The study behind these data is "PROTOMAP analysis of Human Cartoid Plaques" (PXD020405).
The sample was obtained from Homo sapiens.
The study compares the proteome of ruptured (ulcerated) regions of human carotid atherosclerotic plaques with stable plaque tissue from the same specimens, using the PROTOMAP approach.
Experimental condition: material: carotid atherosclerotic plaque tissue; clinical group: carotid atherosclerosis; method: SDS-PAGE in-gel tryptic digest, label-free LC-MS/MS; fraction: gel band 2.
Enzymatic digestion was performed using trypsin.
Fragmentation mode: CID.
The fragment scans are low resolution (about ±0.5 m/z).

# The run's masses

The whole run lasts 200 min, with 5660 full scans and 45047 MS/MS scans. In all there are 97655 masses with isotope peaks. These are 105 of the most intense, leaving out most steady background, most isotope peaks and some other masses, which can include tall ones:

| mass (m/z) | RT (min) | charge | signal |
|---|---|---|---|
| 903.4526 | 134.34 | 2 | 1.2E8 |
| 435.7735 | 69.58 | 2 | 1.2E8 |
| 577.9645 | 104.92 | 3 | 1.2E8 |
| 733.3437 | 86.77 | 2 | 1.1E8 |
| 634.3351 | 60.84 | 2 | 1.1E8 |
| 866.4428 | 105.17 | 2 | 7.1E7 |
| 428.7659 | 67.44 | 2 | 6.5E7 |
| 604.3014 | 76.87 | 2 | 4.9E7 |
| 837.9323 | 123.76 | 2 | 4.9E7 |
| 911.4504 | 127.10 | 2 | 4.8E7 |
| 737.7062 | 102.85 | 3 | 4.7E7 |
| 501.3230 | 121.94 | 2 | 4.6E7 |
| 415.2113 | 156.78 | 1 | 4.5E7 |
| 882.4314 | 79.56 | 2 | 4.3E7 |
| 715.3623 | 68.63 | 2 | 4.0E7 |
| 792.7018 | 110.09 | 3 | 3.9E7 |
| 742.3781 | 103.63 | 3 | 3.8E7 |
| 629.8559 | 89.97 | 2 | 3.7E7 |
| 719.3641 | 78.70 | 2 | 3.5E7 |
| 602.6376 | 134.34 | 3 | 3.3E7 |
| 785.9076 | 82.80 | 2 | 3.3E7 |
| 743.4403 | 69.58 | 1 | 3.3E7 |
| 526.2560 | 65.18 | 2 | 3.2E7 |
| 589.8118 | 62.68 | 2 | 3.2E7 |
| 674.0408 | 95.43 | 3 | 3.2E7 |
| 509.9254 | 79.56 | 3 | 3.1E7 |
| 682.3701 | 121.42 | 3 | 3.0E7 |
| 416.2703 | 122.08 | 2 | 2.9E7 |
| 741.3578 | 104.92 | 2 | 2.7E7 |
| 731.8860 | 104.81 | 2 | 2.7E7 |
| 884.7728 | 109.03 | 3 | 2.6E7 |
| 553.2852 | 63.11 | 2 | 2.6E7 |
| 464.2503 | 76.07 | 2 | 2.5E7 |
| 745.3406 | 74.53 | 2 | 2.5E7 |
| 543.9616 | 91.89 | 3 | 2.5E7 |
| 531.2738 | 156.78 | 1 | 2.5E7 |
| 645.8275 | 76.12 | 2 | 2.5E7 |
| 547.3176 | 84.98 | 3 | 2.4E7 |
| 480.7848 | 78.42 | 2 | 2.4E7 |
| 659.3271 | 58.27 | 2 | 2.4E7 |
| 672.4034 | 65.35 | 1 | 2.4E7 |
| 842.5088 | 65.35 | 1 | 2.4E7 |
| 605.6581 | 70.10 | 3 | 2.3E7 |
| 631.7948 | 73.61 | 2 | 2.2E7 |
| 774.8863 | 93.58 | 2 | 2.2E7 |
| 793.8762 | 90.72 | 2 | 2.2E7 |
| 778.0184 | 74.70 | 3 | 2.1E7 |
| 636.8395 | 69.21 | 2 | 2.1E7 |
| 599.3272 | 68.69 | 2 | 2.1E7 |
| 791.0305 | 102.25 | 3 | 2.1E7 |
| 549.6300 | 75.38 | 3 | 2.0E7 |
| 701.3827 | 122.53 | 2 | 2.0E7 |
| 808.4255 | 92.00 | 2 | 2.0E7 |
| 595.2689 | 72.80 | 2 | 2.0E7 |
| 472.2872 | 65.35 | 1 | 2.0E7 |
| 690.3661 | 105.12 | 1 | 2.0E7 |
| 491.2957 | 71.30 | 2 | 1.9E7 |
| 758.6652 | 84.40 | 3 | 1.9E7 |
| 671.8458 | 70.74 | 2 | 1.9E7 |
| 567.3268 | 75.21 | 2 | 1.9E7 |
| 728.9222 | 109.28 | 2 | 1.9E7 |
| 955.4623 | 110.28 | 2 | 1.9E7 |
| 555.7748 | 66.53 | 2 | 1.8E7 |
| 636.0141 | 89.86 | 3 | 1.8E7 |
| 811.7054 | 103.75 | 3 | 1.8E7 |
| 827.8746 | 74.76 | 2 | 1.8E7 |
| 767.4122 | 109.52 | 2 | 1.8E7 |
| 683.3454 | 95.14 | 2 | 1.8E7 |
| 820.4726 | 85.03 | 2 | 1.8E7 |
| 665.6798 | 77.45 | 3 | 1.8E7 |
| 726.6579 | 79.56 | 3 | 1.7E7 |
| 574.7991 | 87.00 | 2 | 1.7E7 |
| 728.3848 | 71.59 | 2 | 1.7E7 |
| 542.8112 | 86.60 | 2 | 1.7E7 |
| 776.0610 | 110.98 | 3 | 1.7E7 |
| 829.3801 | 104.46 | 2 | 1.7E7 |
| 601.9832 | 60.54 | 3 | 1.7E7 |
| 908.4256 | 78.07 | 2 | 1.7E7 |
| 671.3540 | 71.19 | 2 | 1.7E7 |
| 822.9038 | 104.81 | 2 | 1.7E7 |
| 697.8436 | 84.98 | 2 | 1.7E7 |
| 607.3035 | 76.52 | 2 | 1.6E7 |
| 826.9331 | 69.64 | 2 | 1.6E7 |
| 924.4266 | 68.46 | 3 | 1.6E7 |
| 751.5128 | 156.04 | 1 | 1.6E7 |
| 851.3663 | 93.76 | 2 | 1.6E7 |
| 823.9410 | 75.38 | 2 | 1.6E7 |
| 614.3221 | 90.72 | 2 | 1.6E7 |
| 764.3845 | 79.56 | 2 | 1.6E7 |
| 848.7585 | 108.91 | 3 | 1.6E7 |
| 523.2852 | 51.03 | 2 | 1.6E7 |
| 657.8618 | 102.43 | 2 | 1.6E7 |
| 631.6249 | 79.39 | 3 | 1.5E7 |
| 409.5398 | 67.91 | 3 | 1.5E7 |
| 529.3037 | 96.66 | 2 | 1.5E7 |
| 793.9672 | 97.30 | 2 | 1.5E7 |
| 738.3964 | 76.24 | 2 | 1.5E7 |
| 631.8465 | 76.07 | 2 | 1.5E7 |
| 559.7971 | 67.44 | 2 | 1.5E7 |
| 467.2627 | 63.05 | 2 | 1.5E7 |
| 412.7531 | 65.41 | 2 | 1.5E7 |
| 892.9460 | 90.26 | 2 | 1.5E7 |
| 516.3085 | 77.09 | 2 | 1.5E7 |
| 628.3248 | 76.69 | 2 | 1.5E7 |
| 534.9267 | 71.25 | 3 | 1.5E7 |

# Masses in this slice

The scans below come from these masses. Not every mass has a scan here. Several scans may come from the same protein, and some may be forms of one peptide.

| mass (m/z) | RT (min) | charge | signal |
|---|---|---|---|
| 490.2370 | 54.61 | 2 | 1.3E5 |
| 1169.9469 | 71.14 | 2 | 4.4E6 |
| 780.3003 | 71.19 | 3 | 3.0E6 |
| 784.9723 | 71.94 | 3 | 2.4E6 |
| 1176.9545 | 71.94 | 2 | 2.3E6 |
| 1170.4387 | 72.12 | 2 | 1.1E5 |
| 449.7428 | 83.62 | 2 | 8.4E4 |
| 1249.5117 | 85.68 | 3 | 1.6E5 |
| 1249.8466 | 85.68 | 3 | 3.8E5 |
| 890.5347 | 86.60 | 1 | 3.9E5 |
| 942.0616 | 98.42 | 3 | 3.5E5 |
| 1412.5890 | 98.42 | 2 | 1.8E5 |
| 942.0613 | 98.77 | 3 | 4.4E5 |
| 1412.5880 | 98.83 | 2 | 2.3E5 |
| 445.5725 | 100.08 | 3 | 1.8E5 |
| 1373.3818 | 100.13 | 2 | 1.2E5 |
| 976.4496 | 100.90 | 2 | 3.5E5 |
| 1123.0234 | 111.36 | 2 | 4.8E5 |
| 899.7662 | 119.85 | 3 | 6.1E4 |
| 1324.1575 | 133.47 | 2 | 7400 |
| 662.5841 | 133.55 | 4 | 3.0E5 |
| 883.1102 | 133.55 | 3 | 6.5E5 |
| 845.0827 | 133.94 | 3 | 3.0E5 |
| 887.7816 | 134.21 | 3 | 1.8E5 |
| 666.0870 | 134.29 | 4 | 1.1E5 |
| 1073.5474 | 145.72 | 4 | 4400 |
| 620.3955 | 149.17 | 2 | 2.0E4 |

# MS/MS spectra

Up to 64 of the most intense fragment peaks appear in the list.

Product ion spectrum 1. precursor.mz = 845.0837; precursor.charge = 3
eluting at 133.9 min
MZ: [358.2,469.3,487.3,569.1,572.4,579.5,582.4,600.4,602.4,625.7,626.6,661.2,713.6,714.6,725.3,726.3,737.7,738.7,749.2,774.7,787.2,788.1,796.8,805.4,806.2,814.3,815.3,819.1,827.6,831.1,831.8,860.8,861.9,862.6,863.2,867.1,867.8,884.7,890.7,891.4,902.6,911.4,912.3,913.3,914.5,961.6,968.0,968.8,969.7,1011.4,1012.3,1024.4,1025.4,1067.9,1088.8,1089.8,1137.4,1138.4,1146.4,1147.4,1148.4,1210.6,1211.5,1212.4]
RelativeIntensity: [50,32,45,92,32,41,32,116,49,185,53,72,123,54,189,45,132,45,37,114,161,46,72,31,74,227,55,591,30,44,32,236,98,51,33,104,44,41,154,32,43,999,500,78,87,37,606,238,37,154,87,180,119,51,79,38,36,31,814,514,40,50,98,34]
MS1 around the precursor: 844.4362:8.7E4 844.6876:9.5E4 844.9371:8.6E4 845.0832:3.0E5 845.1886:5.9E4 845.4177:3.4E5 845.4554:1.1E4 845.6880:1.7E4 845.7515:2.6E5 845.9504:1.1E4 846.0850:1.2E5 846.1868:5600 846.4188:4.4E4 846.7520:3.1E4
Fragment matches:
y5	579.5
y13++	737.7
y14++	787.2
y15++	860.8
y16++	911.4
y17++	968.0
y18++	1024.4
y19++	1088.8
y20++	1146.4
y21++	1210.6
b3	358.2
b4	487.3
b5	600.4
b6	713.6
b7	814.3
b8	961.6
b6 13C	714.6
b7 13C	815.3
Match: IEDELITFVC[+57.0215]ETASATC[+71.0371]PVVHK
Confidence in the match: moderate
Protein: Collagen alpha-1(XIV) chain (COL14A1, Q05707), if the peptide is right

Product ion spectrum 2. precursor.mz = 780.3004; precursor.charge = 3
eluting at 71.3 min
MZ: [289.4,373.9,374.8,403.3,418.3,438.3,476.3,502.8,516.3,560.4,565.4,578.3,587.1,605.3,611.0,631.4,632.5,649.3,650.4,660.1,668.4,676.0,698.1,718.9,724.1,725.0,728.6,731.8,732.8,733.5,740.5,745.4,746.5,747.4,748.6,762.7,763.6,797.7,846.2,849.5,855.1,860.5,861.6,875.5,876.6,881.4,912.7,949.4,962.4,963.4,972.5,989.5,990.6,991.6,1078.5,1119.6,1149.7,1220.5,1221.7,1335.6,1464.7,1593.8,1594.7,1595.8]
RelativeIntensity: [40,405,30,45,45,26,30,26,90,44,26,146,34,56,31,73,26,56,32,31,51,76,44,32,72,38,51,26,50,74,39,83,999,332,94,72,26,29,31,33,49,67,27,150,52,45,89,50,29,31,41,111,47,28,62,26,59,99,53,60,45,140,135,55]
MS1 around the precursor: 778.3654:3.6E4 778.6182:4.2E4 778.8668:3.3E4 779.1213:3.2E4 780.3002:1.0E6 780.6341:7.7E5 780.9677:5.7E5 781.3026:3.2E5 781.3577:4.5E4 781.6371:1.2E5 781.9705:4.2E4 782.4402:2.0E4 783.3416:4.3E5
Fragment matches:
y3	289.4
y4	418.3
y5	578.3
y6	649.3
y7	746.5
y7++	373.9
y8	875.5
y8++	438.3
y9++	502.8
y10	1119.6
y12++	676.0
y13++	740.5
y15++	855.1
y16++	912.7
b3	403.3
b4	516.3
b6	745.4
b7	860.5
b8	989.5
b9	1149.7
b10	1220.5
b10++	611.0
b11	1335.6
b11++	668.4
b12	1464.7
b13	1593.8
b8-NH3	972.5
y7 13C	747.4
b7 13C	861.6
y8 13C	876.6
b8 13C	990.6
b10 13C	1221.7
Match: LEC[+57.0215]IDNDEC[+57.0215]ADEEPAC[+57.0215]EGGR
Confidence in the match: very strong
Protein: Latent-transforming growth factor beta-binding protein 4 (LTBP4, Q8N2S1)

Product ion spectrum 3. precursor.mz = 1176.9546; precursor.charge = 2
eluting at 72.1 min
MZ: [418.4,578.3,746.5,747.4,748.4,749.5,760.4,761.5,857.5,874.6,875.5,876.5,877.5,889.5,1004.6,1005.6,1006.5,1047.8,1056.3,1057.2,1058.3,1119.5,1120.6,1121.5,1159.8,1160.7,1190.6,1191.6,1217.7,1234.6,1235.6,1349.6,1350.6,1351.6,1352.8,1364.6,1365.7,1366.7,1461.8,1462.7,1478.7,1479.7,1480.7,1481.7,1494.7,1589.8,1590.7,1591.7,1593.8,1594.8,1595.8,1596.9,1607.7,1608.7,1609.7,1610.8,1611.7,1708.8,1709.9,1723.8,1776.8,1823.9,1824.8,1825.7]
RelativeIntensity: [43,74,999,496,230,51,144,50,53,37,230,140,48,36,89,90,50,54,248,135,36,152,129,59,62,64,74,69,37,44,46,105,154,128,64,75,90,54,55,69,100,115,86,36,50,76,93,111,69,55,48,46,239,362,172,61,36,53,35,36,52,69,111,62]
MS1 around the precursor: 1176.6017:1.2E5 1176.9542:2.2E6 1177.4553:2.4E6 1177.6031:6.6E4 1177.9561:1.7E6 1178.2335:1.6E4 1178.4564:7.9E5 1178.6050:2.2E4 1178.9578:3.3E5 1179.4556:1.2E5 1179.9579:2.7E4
Fragment matches:
y4	418.4
y5	578.3
y7	746.5
y8	875.5
y9	1004.6
y10	1119.5
y11	1190.6
y12	1350.6
y13	1479.7
y15	1708.8
y18++	1056.3
b7	874.6
b10	1234.6
b11	1349.6
b12	1478.7
b13	1607.7
y13-NH3	1462.7
b13-H2O	1589.8
b13-NH3	1590.7
y7 13C	747.4
y8 13C	876.5
y11 13C	1191.6
y12 13C	1351.6
y13 13C	1480.7
b13-NH3 13C	1591.7
y15 13C	1709.9
Match: LEC[+57.0215]ID[+14.0157]NDEC[+57.0215]ADEEPAC[+57.0215]EGGR
Confidence in the match: weak
Other contenders: LE[+14.0157]C[+57.0215]IDNDEC[+57.0215]ADEEPAC[+57.0215]EGGR [very weak]
Protein: Latent-transforming growth factor beta-binding protein 4 (LTBP4, Q8N2S1)

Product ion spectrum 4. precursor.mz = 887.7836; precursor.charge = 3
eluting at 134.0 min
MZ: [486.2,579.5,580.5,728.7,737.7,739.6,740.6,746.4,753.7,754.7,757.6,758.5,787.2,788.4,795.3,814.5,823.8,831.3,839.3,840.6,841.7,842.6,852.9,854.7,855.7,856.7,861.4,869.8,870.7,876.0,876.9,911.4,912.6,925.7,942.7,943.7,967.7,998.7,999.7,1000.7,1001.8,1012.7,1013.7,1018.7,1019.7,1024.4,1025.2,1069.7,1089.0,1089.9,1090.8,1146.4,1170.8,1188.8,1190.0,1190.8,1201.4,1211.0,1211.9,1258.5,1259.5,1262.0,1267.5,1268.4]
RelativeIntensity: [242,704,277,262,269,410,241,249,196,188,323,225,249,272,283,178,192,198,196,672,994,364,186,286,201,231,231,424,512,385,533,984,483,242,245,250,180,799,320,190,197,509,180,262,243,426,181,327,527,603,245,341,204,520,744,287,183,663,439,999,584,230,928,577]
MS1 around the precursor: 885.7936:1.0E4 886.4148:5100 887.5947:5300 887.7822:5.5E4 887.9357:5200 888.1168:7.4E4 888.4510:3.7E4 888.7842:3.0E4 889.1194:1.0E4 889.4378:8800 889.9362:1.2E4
Fragment matches:
y5	579.5
y6	739.6
y7	840.6
y9	998.7
y10	1069.7
y14++	787.2
y17++	967.7
y18++	1024.4
y19++	1089.0
y20++	1146.4
y21++	1211.0
y22++	1267.5
b7	841.7
b8	942.7
b9	1089.9
b10	1188.8
b12++	746.4
b15++	876.0
b21++	1190.0
b22++	1258.5
b4 or y13-H2O+++	486.2
y13++ or b12-H2O++	737.7
y11 or b10-H2O	1170.8
y5 13C	580.5
y6 13C	740.6
b7 13C	842.6
y9 13C	999.7
Match: KIEDELITFVC[+71.0371]ETASATC[+57.0215]PVVHK
Confidence in the match: moderate
Protein: Collagen alpha-1(XIV) chain (COL14A1, Q05707), if the peptide is right

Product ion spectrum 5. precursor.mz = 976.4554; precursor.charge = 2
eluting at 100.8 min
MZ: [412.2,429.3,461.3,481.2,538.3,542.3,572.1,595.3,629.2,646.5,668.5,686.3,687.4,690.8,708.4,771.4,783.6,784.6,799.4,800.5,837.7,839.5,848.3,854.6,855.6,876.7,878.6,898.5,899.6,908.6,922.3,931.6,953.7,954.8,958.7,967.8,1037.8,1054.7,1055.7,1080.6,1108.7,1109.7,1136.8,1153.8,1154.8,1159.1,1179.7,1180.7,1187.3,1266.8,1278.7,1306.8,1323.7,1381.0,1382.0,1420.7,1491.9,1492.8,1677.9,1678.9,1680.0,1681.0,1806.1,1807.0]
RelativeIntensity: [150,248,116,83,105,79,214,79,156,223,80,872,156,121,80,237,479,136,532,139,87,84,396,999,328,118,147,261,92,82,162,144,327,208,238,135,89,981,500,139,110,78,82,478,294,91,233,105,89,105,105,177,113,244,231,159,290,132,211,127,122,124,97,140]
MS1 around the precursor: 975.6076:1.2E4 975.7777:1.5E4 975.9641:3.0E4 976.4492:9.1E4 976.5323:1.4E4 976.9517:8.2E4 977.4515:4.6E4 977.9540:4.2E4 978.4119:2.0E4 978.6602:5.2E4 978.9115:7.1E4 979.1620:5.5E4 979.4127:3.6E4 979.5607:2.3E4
Fragment matches:
y7	878.6
y9	1108.7
y10	1179.7
y11	1278.7
y14++	783.6
precursor-H2O++	967.8
y9 13C	1109.7
y10 13C	1180.7
Match: IGTDGTQ[+0.9840]VAMVQFTDDPR
Confidence in the match: very weak
Protein: Collagen alpha-1(XIV) chain (COL14A1, Q05707), if the peptide is right

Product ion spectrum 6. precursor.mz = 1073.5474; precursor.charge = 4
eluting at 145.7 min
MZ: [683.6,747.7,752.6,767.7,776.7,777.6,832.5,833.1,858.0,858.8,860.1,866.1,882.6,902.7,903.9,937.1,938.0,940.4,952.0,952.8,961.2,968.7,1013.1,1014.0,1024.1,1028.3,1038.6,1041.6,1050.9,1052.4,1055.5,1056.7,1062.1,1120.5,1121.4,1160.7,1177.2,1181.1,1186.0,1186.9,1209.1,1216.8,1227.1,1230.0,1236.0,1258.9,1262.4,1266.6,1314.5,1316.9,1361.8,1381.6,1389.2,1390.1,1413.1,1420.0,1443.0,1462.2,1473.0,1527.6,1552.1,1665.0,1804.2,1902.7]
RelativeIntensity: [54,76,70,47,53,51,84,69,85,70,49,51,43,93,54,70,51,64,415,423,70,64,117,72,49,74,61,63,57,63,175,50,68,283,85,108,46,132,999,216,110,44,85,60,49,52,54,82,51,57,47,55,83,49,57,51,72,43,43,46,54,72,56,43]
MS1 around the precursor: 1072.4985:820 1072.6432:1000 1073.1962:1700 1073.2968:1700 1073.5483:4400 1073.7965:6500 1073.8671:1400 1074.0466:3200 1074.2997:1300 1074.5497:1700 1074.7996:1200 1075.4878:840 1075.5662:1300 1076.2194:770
Fragment matches: none made
Match: unassigned

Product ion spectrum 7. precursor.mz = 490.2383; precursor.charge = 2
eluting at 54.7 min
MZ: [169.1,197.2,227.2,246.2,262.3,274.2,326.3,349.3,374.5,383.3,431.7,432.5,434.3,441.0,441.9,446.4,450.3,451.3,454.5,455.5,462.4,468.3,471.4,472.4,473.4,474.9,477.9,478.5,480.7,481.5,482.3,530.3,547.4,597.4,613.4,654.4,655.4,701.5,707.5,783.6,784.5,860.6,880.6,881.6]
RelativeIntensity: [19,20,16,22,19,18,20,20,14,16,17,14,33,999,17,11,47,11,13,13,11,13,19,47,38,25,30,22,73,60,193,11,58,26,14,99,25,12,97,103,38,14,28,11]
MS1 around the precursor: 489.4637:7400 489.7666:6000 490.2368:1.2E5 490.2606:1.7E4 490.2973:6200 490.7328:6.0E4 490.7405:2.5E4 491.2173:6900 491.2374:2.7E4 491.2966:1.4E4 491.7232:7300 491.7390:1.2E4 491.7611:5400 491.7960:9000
Fragment matches:
y3	450.3
y4	597.4
y5	654.4
y6	783.6
y7	880.6
y7++	441.0
y3 13C	451.3
y5 13C	655.4
y6 13C	784.5
y7 13C	881.6
Match: VPEGFTC[+71.0371]R
Confidence in the match: moderate
Protein: Latent-transforming growth factor beta-binding protein 4 (LTBP4, Q8N2S1), if the peptide is right

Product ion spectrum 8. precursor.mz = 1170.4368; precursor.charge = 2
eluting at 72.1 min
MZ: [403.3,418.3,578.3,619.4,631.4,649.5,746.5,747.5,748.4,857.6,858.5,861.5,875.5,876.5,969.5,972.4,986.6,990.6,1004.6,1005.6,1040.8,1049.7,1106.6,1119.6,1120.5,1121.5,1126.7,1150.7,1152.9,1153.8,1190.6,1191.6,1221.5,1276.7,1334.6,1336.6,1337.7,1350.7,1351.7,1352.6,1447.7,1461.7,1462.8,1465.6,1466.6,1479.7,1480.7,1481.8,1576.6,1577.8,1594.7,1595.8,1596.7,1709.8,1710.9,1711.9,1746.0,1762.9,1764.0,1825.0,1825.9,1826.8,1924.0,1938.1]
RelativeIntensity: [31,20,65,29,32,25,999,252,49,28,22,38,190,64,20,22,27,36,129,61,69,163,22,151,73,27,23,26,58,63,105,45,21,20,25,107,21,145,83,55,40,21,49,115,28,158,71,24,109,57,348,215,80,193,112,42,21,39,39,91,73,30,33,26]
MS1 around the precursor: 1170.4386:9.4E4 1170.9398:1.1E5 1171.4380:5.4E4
Fragment matches:
y4	418.3
y5	578.3
y6	649.5
y7	746.5
y8	875.5
y9	1004.6
y10	1119.6
y11	1190.6
y12	1350.7
y13	1479.7
y14	1594.7
y15	1709.8
y17++	969.5
y18++	1049.7
b3	403.3
b7	861.5
b8	990.6
b10	1221.5
b11	1336.6
b12	1465.6
b15	1762.9
y8-H2O	857.6
y9-H2O	986.6
y13-H2O	1461.7
b12-H2O	1447.7
b13-H2O or y14-H2O	1576.6
y7 13C	747.5
y8 13C	876.5
y9 13C	1005.6
y10 13C	1120.5
y11 13C	1191.6
b11 13C	1337.7
y12 13C	1351.7
b12 13C	1466.6
y13 13C	1480.7
y14 13C	1595.8
y15 13C	1710.9
b15 13C	1764.0
Match: LEC[+57.0215]IDN[+0.9840]DEC[+57.0215]ADEEPAC[+57.0215]EGGR
Confidence in the match: very weak
Protein: Latent-transforming growth factor beta-binding protein 4 (LTBP4, Q8N2S1), if the peptide is right

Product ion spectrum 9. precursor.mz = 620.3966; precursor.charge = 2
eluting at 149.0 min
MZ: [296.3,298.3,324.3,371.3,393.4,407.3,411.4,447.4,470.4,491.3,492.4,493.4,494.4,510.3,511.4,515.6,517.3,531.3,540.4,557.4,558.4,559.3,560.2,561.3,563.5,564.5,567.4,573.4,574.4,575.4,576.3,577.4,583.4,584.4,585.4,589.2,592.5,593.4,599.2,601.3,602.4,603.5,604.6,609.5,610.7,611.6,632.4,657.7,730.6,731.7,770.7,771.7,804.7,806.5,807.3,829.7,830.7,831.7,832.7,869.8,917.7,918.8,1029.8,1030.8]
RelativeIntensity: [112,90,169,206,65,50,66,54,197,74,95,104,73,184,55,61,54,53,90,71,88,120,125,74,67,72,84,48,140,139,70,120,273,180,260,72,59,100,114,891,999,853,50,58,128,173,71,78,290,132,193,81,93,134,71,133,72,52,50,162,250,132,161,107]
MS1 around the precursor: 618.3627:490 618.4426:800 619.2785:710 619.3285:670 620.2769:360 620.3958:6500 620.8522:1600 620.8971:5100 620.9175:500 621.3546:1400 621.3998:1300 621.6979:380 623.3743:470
Fragment matches:
y3	371.3
y4	470.4
y5	583.4
y6	730.6
y7	829.7
y9	1029.8
y9++	515.6
b3	298.3
b4	411.4
b5	510.3
b6	657.7
b7	770.7
b8	869.8
b4-H2O	393.4
b5-H2O	492.4
precursor-H2O++	611.6
b5 13C	511.4
y6 13C	731.7
b7 13C	771.7
y7 13C	830.7
y9 13C	1030.8
Match: PISLVFLVPVR
Confidence in the match: very strong
Protein: Integrin alpha-M (ITGAM, P11215)

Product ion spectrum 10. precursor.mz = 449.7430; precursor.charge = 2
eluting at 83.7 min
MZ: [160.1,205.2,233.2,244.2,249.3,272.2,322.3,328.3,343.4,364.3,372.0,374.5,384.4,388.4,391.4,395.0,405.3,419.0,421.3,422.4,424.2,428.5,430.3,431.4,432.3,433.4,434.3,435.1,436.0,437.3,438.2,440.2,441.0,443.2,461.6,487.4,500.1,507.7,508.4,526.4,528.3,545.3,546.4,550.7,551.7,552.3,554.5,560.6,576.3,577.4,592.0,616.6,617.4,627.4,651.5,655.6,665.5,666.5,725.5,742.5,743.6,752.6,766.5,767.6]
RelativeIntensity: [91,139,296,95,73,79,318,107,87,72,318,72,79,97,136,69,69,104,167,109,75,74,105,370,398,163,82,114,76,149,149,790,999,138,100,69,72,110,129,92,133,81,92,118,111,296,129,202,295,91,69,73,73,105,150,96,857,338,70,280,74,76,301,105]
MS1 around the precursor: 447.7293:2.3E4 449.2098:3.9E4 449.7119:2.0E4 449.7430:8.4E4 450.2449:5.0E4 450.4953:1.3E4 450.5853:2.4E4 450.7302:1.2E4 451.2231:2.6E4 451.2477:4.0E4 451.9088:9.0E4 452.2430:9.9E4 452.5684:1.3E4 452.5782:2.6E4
Fragment matches:
y3	391.4
y4	528.3
y5	627.4
y6	742.5
y6++	372.0
b3	272.2
b5	508.4
b6	655.6
b7	752.6
y6-NH3	725.5
y2 or a3	244.2
precursor-H2O++	441.0
y6 13C	743.6
Match: GVDVHFPK
Confidence in the match: very strong
Protein: Neuroblast differentiation-associated protein AHNAK (AHNAK, Q09666)

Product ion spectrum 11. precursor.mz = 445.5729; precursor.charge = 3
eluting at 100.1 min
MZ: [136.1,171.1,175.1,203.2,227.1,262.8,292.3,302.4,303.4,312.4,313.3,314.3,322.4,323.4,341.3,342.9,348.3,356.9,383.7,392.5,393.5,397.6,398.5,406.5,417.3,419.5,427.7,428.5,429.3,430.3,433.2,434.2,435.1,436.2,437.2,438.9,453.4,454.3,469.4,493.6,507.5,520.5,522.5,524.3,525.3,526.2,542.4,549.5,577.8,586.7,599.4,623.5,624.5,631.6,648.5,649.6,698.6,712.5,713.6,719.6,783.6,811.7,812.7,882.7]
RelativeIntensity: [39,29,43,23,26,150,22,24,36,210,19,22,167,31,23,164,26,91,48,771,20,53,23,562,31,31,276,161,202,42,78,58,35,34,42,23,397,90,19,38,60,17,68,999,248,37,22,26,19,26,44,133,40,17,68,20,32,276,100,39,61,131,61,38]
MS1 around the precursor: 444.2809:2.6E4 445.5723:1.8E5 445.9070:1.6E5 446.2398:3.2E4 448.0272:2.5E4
Fragment matches:
y2	322.4
y3	453.4
y4	524.3
y5	623.5
y5++	312.4
y9++	522.5
y10++	586.7
b2	292.3
b3	429.3
b4	542.4
b5	599.4
b6	712.5
b6++	356.9
b7	811.7
b7++	406.5
b8	882.7
y4++ or b4-H2O++	262.8
b3 13C	430.3
y3 13C	454.3
y4 13C	525.3
y5 13C	624.5
b6 13C	713.6
b7 13C	812.7
Match: YQHIGLVAMFR
Confidence in the match: very strong
Protein: Integrin alpha-M (ITGAM, P11215)

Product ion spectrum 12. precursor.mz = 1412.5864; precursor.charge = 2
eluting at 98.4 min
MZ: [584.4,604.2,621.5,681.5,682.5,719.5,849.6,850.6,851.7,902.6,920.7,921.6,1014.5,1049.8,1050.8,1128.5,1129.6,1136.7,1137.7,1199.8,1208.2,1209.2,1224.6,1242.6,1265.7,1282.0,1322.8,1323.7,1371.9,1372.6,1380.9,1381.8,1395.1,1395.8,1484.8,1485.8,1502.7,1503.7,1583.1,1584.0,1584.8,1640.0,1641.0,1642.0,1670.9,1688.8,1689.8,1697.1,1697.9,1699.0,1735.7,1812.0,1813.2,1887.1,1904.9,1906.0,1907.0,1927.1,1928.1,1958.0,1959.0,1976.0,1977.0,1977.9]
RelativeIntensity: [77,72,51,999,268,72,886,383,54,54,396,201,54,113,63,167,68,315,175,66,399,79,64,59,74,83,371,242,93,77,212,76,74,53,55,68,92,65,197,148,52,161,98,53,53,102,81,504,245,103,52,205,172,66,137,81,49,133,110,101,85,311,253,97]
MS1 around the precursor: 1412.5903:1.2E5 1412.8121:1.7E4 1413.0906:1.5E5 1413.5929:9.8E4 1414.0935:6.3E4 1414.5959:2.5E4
Fragment matches:
y6	584.4
y7	681.5
y9	849.6
y10	920.7
y11	1049.8
y12	1136.7
y13	1265.7
y14	1322.8
y16	1583.1
y17	1640.0
y18	1697.1
y19	1812.0
y20	1927.1
y24++	1208.2
y25++	1282.0
b9	1128.5
b11	1242.6
b13	1502.7
b15	1688.8
b17	1904.9
b18	1976.0
y10-H2O	902.6
b11-H2O	1224.6
b13-H2O	1484.8
b18-H2O	1958.0
y7 13C	682.5
y9 13C	850.6
y10 13C	921.6
y11 13C	1050.8
b9 13C	1129.6
y12 13C	1137.7
y14 13C	1323.7
b13 13C	1503.7
y16 13C	1584.0
y17 13C	1641.0
b15 13C	1689.8
y18 13C	1697.9
y19 13C	1813.2
b17 13C	1906.0
y20 13C	1928.1
b18-H2O 13C	1959.0
b18 13C	1977.0
Match: FDM[+15.9949]PDFEDDGGPYGESEAPAPPGPGTR
Confidence in the match: very strong
Protein: Latent-transforming growth factor beta-binding protein 4 (LTBP4, Q8N2S1)

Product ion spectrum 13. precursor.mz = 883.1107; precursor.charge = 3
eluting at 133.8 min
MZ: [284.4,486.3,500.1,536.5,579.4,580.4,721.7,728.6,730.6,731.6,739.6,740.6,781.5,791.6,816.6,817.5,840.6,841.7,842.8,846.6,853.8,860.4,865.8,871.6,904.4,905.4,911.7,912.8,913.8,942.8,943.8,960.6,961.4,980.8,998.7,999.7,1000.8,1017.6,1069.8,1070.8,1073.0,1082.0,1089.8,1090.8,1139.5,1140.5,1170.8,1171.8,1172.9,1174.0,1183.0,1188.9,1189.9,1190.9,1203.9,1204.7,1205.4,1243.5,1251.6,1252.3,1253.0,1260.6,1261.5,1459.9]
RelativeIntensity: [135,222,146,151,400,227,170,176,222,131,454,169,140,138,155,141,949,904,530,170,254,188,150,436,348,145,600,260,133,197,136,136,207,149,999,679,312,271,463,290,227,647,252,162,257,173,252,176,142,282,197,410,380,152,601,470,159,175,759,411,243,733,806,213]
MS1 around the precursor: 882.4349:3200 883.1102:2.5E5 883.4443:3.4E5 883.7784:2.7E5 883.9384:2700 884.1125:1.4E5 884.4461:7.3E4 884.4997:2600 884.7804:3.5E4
Fragment matches:
y2	284.4
y5	579.4
y6	739.6
y7	840.6
y8	911.7
y9	998.7
y9++	500.1
y10	1069.8
y11	1170.8
y15++	853.8
y17++	960.6
y19++	1082.0
y20++	1139.5
y21++	1203.9
y22++	1260.6
b4	486.3
b6	728.6
b8	942.8
b9	1089.8
b10	1188.9
b21++	1183.0
b22++	1251.6
b14-H2O++	816.6
b21-H2O++	1174.0
y13++ or b12-H2O++	730.6
y16++ or b16++	904.4
y13 or b12-H2O	1459.9
y6 13C	740.6
y8 13C	912.8
b8 13C	943.8
y9 13C	999.7
y10 13C	1070.8
b9 13C	1090.8
b10 13C	1189.9
Match: KIEDELITFVC[+57.0215]ETASATC[+57.0215]PVVHK
Confidence in the match: very strong
Protein: Collagen alpha-1(XIV) chain (COL14A1, Q05707)

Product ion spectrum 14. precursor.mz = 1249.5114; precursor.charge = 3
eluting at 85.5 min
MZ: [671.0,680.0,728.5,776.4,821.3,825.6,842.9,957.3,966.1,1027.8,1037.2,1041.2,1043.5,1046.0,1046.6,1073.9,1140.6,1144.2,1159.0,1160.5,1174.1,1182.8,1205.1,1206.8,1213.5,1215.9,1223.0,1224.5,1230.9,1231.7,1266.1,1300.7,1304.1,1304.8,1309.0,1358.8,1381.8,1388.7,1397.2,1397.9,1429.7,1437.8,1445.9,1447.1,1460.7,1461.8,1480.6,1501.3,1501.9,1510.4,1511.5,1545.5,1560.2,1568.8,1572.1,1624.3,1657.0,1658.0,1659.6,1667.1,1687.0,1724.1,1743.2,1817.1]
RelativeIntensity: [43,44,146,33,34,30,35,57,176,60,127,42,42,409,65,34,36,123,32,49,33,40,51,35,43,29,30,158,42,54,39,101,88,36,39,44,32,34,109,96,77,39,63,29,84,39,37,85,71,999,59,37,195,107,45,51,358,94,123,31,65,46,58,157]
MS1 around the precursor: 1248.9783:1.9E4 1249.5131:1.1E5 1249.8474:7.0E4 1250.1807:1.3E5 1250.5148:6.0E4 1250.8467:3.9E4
Fragment matches:
y13	1358.8
y13++	680.0
y14	1445.9
y19++	966.1
y20++	1046.0
y22++	1144.2
y23++	1224.5
y24++	1304.1
y26++	1397.2
y28++	1510.4
y34++	1817.1
b7	728.5
b8	825.6
b11	1140.6
b12	1300.7
b13	1460.7
b15	1657.0
b31++	1659.6
y20-H2O++	1037.2
y28-H2O++	1501.3
b15 13C	1658.0
Match: NC[+57.0215]PGAEVPEGEC[+57.0215]C[+57.0215]PVC[+57.0215]PDGSESPTDQETTGVEGPK
Confidence in the match: strong
Protein: Collagen alpha-1(I) chain (COL1A1, P02452)

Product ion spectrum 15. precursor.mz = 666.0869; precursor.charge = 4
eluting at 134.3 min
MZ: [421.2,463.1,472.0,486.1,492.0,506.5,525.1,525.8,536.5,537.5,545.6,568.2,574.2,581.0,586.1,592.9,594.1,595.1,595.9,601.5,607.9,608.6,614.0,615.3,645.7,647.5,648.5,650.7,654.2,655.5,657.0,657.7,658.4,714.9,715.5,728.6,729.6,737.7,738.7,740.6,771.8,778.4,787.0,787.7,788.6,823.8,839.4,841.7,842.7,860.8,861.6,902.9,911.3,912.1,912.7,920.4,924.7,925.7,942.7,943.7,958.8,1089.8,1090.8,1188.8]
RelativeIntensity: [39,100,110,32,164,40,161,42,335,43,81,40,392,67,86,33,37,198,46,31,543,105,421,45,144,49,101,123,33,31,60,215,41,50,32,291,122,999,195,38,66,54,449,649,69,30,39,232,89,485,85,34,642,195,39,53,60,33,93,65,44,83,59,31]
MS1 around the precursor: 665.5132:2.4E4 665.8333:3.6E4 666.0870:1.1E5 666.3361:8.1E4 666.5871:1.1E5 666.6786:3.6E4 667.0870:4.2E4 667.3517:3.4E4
Fragment matches: none made
Match: unknown

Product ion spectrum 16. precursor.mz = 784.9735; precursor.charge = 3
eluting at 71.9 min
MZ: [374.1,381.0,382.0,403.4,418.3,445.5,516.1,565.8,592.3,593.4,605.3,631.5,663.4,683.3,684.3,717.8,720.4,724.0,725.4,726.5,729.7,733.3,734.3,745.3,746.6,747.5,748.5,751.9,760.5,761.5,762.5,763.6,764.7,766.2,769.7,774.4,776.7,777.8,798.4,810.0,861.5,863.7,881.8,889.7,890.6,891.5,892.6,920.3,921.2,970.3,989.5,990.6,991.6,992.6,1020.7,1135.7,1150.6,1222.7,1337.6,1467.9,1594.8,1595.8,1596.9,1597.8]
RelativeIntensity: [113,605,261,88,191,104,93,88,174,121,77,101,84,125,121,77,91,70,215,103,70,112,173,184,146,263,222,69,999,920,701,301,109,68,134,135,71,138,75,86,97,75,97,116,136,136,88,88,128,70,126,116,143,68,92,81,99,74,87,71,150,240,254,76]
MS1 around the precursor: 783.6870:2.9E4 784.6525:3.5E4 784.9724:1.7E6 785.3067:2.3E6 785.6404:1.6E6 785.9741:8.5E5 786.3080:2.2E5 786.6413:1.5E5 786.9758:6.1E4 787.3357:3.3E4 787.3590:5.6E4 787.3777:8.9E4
Relative to scan 2, the neutral mass is about 14.02 Da heavier. Shared peaks include that scan's b3, b6, b8 and y4. Moved by the same mass, divided by the ion's charge: scan 2's y5 to 592.3, y6 to 663.4, y7 to 760.5, y7++ to 381.0, y8++ to 445.5.
Fragment matches:
y4	418.3
y5	592.3
y6	663.4
y7	760.5
y7++	381.0
y8++	445.5
y13++	747.5
b3	403.4
b5	631.5
b6	745.3
b8	989.5
b15++	881.8
b12-H2O++	724.0
Match: LEC[+57.0215]IDNDEC[+57.0215]ADEEPAC[+71.0371]EGGR
Confidence in the match: strong
Protein: Latent-transforming growth factor beta-binding protein 4 (LTBP4, Q8N2S1)

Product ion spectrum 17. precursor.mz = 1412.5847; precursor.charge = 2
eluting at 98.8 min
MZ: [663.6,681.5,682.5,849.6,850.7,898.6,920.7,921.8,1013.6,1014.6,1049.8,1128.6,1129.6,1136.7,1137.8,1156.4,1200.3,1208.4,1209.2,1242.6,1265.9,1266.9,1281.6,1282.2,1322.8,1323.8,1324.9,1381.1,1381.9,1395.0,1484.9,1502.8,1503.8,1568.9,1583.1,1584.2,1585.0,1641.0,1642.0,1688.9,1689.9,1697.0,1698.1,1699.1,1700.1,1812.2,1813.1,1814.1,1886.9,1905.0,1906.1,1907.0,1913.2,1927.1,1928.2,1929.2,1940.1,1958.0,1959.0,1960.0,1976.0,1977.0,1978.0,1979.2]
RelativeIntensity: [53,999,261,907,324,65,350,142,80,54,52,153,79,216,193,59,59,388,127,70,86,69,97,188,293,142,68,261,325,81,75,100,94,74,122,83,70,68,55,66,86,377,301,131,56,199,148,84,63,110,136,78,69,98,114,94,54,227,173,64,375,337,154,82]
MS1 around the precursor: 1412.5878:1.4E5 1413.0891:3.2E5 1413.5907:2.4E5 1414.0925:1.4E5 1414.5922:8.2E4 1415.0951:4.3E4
The same precursor as scan 12 and at about the same time. Shared peaks include that scan's y12, y13, y14, y18, y19, y20, y24++ and y25++.
Fragment matches:
y7	681.5
y9	849.6
y10	920.7
y11	1049.8
y12	1136.7
y13	1265.9
y14	1322.8
y18	1697.0
y19	1812.2
y20	1927.1
y24++	1208.4
y25++	1281.6
b7	898.6
b8	1013.6
b9	1128.6
b11	1242.6
b13	1502.8
b15	1688.9
b18	1976.0
y7-H2O	663.6
b17-H2O	1886.9
b18-H2O	1958.0
y7 13C	682.5
y9 13C	850.7
y10 13C	921.8
b8 13C	1014.6
b9 13C	1129.6
y12 13C	1137.8
y13 13C	1266.9
y14 13C	1323.8
b13 13C	1503.8
b15 13C	1689.9
y18 13C	1698.1
y19 13C	1813.1
y20 13C	1928.2
b18-H2O 13C	1959.0
b18 13C	1977.0
Match: FDM[+15.9949]PDFEDDGGPYGESEAPAPPGPGTR
Confidence in the match: very strong
Protein: Latent-transforming growth factor beta-binding protein 4 (LTBP4, Q8N2S1)

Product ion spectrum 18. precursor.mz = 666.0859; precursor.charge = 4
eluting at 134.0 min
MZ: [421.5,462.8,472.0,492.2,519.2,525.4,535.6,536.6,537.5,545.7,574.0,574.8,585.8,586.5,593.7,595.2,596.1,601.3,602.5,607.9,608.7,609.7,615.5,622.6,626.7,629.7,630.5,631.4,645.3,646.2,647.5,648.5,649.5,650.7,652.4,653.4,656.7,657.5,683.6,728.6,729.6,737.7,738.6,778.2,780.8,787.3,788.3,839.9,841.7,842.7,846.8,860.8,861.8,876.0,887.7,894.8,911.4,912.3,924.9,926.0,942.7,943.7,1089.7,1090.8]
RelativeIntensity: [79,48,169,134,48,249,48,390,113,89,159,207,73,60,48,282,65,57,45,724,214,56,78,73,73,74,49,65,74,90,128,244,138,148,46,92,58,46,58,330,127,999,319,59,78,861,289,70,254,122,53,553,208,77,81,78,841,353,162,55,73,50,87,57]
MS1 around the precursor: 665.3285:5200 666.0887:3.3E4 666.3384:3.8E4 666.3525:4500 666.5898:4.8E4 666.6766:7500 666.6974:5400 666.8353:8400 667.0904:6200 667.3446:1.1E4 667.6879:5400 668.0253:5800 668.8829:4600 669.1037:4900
Against scan 13, this peptide measures about 14.00 Da heavier. Shared peaks include that scan's b6, b8 and b9. Moved by the same mass, divided by the ion's charge: scan 13's y15++ to 860.8.
Fragment matches:
y12++	650.7
y13++	737.7
y13+++	492.2
y14++	787.3
y14+++	525.4
y15++	860.8
y16+++	607.9
b5	615.5
b6	728.6
b7	841.7
b8	942.7
b8++	472.0
b9	1089.7
b9++	545.7
b10++	595.2
b6 13C	729.6
b7 13C	842.7
b8 13C	943.7
Match: KIEDELITFVC[+71.0371]ETASATC[+57.0215]PVVHK
Confidence in the match: weak
Protein: Collagen alpha-1(XIV) chain (COL14A1, Q05707), if the peptide is right

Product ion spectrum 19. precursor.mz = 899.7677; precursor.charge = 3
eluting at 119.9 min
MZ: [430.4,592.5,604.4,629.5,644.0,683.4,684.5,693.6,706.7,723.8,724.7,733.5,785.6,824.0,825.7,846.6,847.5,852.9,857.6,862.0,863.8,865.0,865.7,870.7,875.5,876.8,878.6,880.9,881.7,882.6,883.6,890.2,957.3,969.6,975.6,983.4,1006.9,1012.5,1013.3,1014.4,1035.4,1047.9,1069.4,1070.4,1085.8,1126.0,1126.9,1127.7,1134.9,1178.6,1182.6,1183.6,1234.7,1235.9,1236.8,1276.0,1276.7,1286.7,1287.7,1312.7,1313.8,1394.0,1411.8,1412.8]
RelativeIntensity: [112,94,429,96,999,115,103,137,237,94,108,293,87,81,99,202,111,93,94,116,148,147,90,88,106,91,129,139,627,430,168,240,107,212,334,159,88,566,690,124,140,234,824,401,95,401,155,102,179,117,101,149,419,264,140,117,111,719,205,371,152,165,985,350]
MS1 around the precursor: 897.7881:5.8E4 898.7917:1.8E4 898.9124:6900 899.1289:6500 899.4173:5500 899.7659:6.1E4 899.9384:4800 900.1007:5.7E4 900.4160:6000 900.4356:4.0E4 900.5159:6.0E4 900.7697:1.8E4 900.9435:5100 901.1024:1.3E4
Fragment matches:
y4	430.4
y5	604.4
y6	733.5
y7	846.6
y8	975.6
y11	1286.7
y11++	644.0
y12++	693.6
y18++	1006.9
y19++	1035.4
y20++	1085.8
b6	629.5
b9	870.7
b10	969.6
b12++	592.5
b13	1312.7
b14	1411.8
b14++	706.7
b17++	862.0
b19++	983.4
b20++	1047.9
b21++	1134.9
y7 13C	847.5
y11 13C	1287.7
b13 13C	1313.8
b14 13C	1412.8
Match: LEGDLTGPSVDVEVPDVELEC[+71.0371]PDAK
Confidence in the match: strong
Protein: Neuroblast differentiation-associated protein AHNAK (AHNAK, Q09666)

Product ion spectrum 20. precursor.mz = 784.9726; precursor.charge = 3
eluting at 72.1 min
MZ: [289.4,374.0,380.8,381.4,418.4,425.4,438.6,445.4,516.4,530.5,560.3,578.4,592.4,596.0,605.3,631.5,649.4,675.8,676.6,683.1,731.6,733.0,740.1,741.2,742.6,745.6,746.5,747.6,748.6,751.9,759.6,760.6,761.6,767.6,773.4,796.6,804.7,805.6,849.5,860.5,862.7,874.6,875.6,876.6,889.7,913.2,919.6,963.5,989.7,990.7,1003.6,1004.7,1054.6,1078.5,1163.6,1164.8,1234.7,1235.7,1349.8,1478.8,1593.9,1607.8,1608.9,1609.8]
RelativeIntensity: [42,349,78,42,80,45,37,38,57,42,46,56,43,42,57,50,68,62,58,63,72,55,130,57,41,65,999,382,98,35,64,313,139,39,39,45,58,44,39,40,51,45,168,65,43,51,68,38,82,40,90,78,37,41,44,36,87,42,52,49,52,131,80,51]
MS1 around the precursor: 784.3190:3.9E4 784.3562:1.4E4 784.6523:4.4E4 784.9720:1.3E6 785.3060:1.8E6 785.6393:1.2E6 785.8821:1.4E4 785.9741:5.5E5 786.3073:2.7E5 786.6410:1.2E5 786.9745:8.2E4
Fragment matches: none made
Match: unidentified

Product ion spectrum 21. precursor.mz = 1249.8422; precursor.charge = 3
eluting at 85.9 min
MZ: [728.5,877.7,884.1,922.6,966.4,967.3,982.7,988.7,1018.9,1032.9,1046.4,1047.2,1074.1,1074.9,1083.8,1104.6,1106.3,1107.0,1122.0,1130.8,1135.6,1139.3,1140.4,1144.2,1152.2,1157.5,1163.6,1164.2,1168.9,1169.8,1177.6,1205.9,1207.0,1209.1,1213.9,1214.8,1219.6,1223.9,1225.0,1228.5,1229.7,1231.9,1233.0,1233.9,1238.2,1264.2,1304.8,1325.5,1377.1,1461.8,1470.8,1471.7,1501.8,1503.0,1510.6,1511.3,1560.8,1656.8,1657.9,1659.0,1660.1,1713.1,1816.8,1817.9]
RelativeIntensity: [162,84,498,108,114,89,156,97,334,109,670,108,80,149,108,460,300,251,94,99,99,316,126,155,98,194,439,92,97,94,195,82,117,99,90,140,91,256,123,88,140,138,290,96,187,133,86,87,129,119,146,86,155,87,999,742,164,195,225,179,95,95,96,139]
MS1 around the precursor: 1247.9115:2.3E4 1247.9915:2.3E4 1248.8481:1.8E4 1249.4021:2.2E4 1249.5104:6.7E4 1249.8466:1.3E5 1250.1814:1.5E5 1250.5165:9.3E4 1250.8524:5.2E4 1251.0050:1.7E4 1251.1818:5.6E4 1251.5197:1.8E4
Fragment matches:
y24++	1304.8
y28++	1510.6
b7	728.5
b15	1656.8
b16	1816.8
y20++ or y10	1046.4
b15 13C	1657.9
Match: NC[+57.0215]PGAEVPEGEC[+57.0215]C[+57.0215]PVC[+57.0215]PDGSESPTDQ[+0.9840]ETTGVEGPK
Confidence in the match: weak
Other contenders: NC[+57.0215]PGAEVPEGEC[+57.0215]C[+57.0215]PVC[+57.0215]PDGSESPTDQETTGVEGPK selected as M+1 [very weak]
Protein: Collagen alpha-1(I) chain (COL1A1, P02452), if the peptide is right

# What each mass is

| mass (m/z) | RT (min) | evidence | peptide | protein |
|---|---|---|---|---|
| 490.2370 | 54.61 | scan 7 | VPEGFTC[+71.0371]R (uncertain) | LTBP4, if the peptide is right |
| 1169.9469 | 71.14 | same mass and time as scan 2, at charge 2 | LEC[+57.0215]IDNDEC[+57.0215]ADEEPAC[+57.0215]EGGR | LTBP4 |
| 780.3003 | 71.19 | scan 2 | LEC[+57.0215]IDNDEC[+57.0215]ADEEPAC[+57.0215]EGGR | LTBP4 |
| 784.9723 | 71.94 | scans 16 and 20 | LEC[+57.0215]IDNDEC[+57.0215]ADEEPAC[+71.0371]EGGR | LTBP4 |
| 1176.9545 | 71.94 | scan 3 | LEC[+57.0215]ID[+14.0157]NDEC[+57.0215]ADEEPAC[+57.0215]EGGR (site uncertain) | LTBP4 |
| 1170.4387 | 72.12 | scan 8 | LEC[+57.0215]IDN[+0.9840]DEC[+57.0215]ADEEPAC[+57.0215]EGGR (only a guess) | LTBP4, if the peptide is right |
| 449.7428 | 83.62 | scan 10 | GVDVHFPK | AHNAK |
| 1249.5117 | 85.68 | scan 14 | NC[+57.0215]PGAEVPEGEC[+57.0215]C[+57.0215]PVC[+57.0215]PDGSESPTDQETTGVEGPK | COL1A1 |
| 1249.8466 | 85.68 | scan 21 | NC[+57.0215]PGAEVPEGEC[+57.0215]C[+57.0215]PVC[+57.0215]PDGSESPTDQ[+0.9840]ETTGVEGPK (only a guess) | COL1A1, if the peptide is right |
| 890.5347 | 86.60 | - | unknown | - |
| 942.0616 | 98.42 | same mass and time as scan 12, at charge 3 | FDM[+15.9949]PDFEDDGGPYGESEAPAPPGPGTR | LTBP4 |
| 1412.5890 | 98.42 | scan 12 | FDM[+15.9949]PDFEDDGGPYGESEAPAPPGPGTR | LTBP4 |
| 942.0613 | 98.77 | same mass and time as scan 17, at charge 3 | FDM[+15.9949]PDFEDDGGPYGESEAPAPPGPGTR | LTBP4 |
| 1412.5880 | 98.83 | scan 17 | FDM[+15.9949]PDFEDDGGPYGESEAPAPPGPGTR | LTBP4 |
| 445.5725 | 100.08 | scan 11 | YQHIGLVAMFR | ITGAM |
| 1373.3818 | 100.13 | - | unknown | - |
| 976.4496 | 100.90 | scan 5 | IGTDGTQ[+0.9840]VAMVQFTDDPR (only a guess) | COL14A1, if the peptide is right |
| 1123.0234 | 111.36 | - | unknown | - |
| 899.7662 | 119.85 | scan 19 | LEGDLTGPSVDVEVPDVELEC[+71.0371]PDAK | AHNAK |
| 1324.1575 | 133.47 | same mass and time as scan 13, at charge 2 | KIEDELITFVC[+57.0215]ETASATC[+57.0215]PVVHK | COL14A1 |
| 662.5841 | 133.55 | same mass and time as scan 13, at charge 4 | KIEDELITFVC[+57.0215]ETASATC[+57.0215]PVVHK | COL14A1 |
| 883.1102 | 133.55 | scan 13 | KIEDELITFVC[+57.0215]ETASATC[+57.0215]PVVHK | COL14A1 |
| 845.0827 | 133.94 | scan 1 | IEDELITFVC[+57.0215]ETASATC[+71.0371]PVVHK (uncertain) | COL14A1, if the peptide is right |
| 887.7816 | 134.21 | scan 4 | KIEDELITFVC[+71.0371]ETASATC[+57.0215]PVVHK (uncertain) | COL14A1, if the peptide is right |
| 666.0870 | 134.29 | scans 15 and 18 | KIEDELITFVC[+71.0371]ETASATC[+57.0215]PVVHK (uncertain) | COL14A1, if the peptide is right |
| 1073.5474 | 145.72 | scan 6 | unknown | - |
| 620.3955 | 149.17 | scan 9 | PISLVFLVPVR | ITGAM |

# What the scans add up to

- Scans 2, 3, 12, 16 and 17: 2 peptides of Latent-transforming growth factor beta-binding protein 4 (LTBP4, Q8N2S1). These scans cover residues 1292-1311 and 1471-1497 of its 1624 residues. Scans 7 and 8 may belong here too.
- Scans 9 and 11: 2 peptides of Integrin alpha-M (ITGAM, P11215). These scans cover residues 426-436 and 966-976 of its 1152 residues.
- Scans 10 and 19: 2 peptides of Neuroblast differentiation-associated protein AHNAK (AHNAK, Q09666). These scans cover residues 2142-2166 and 5679-5686 of its 5890 residues.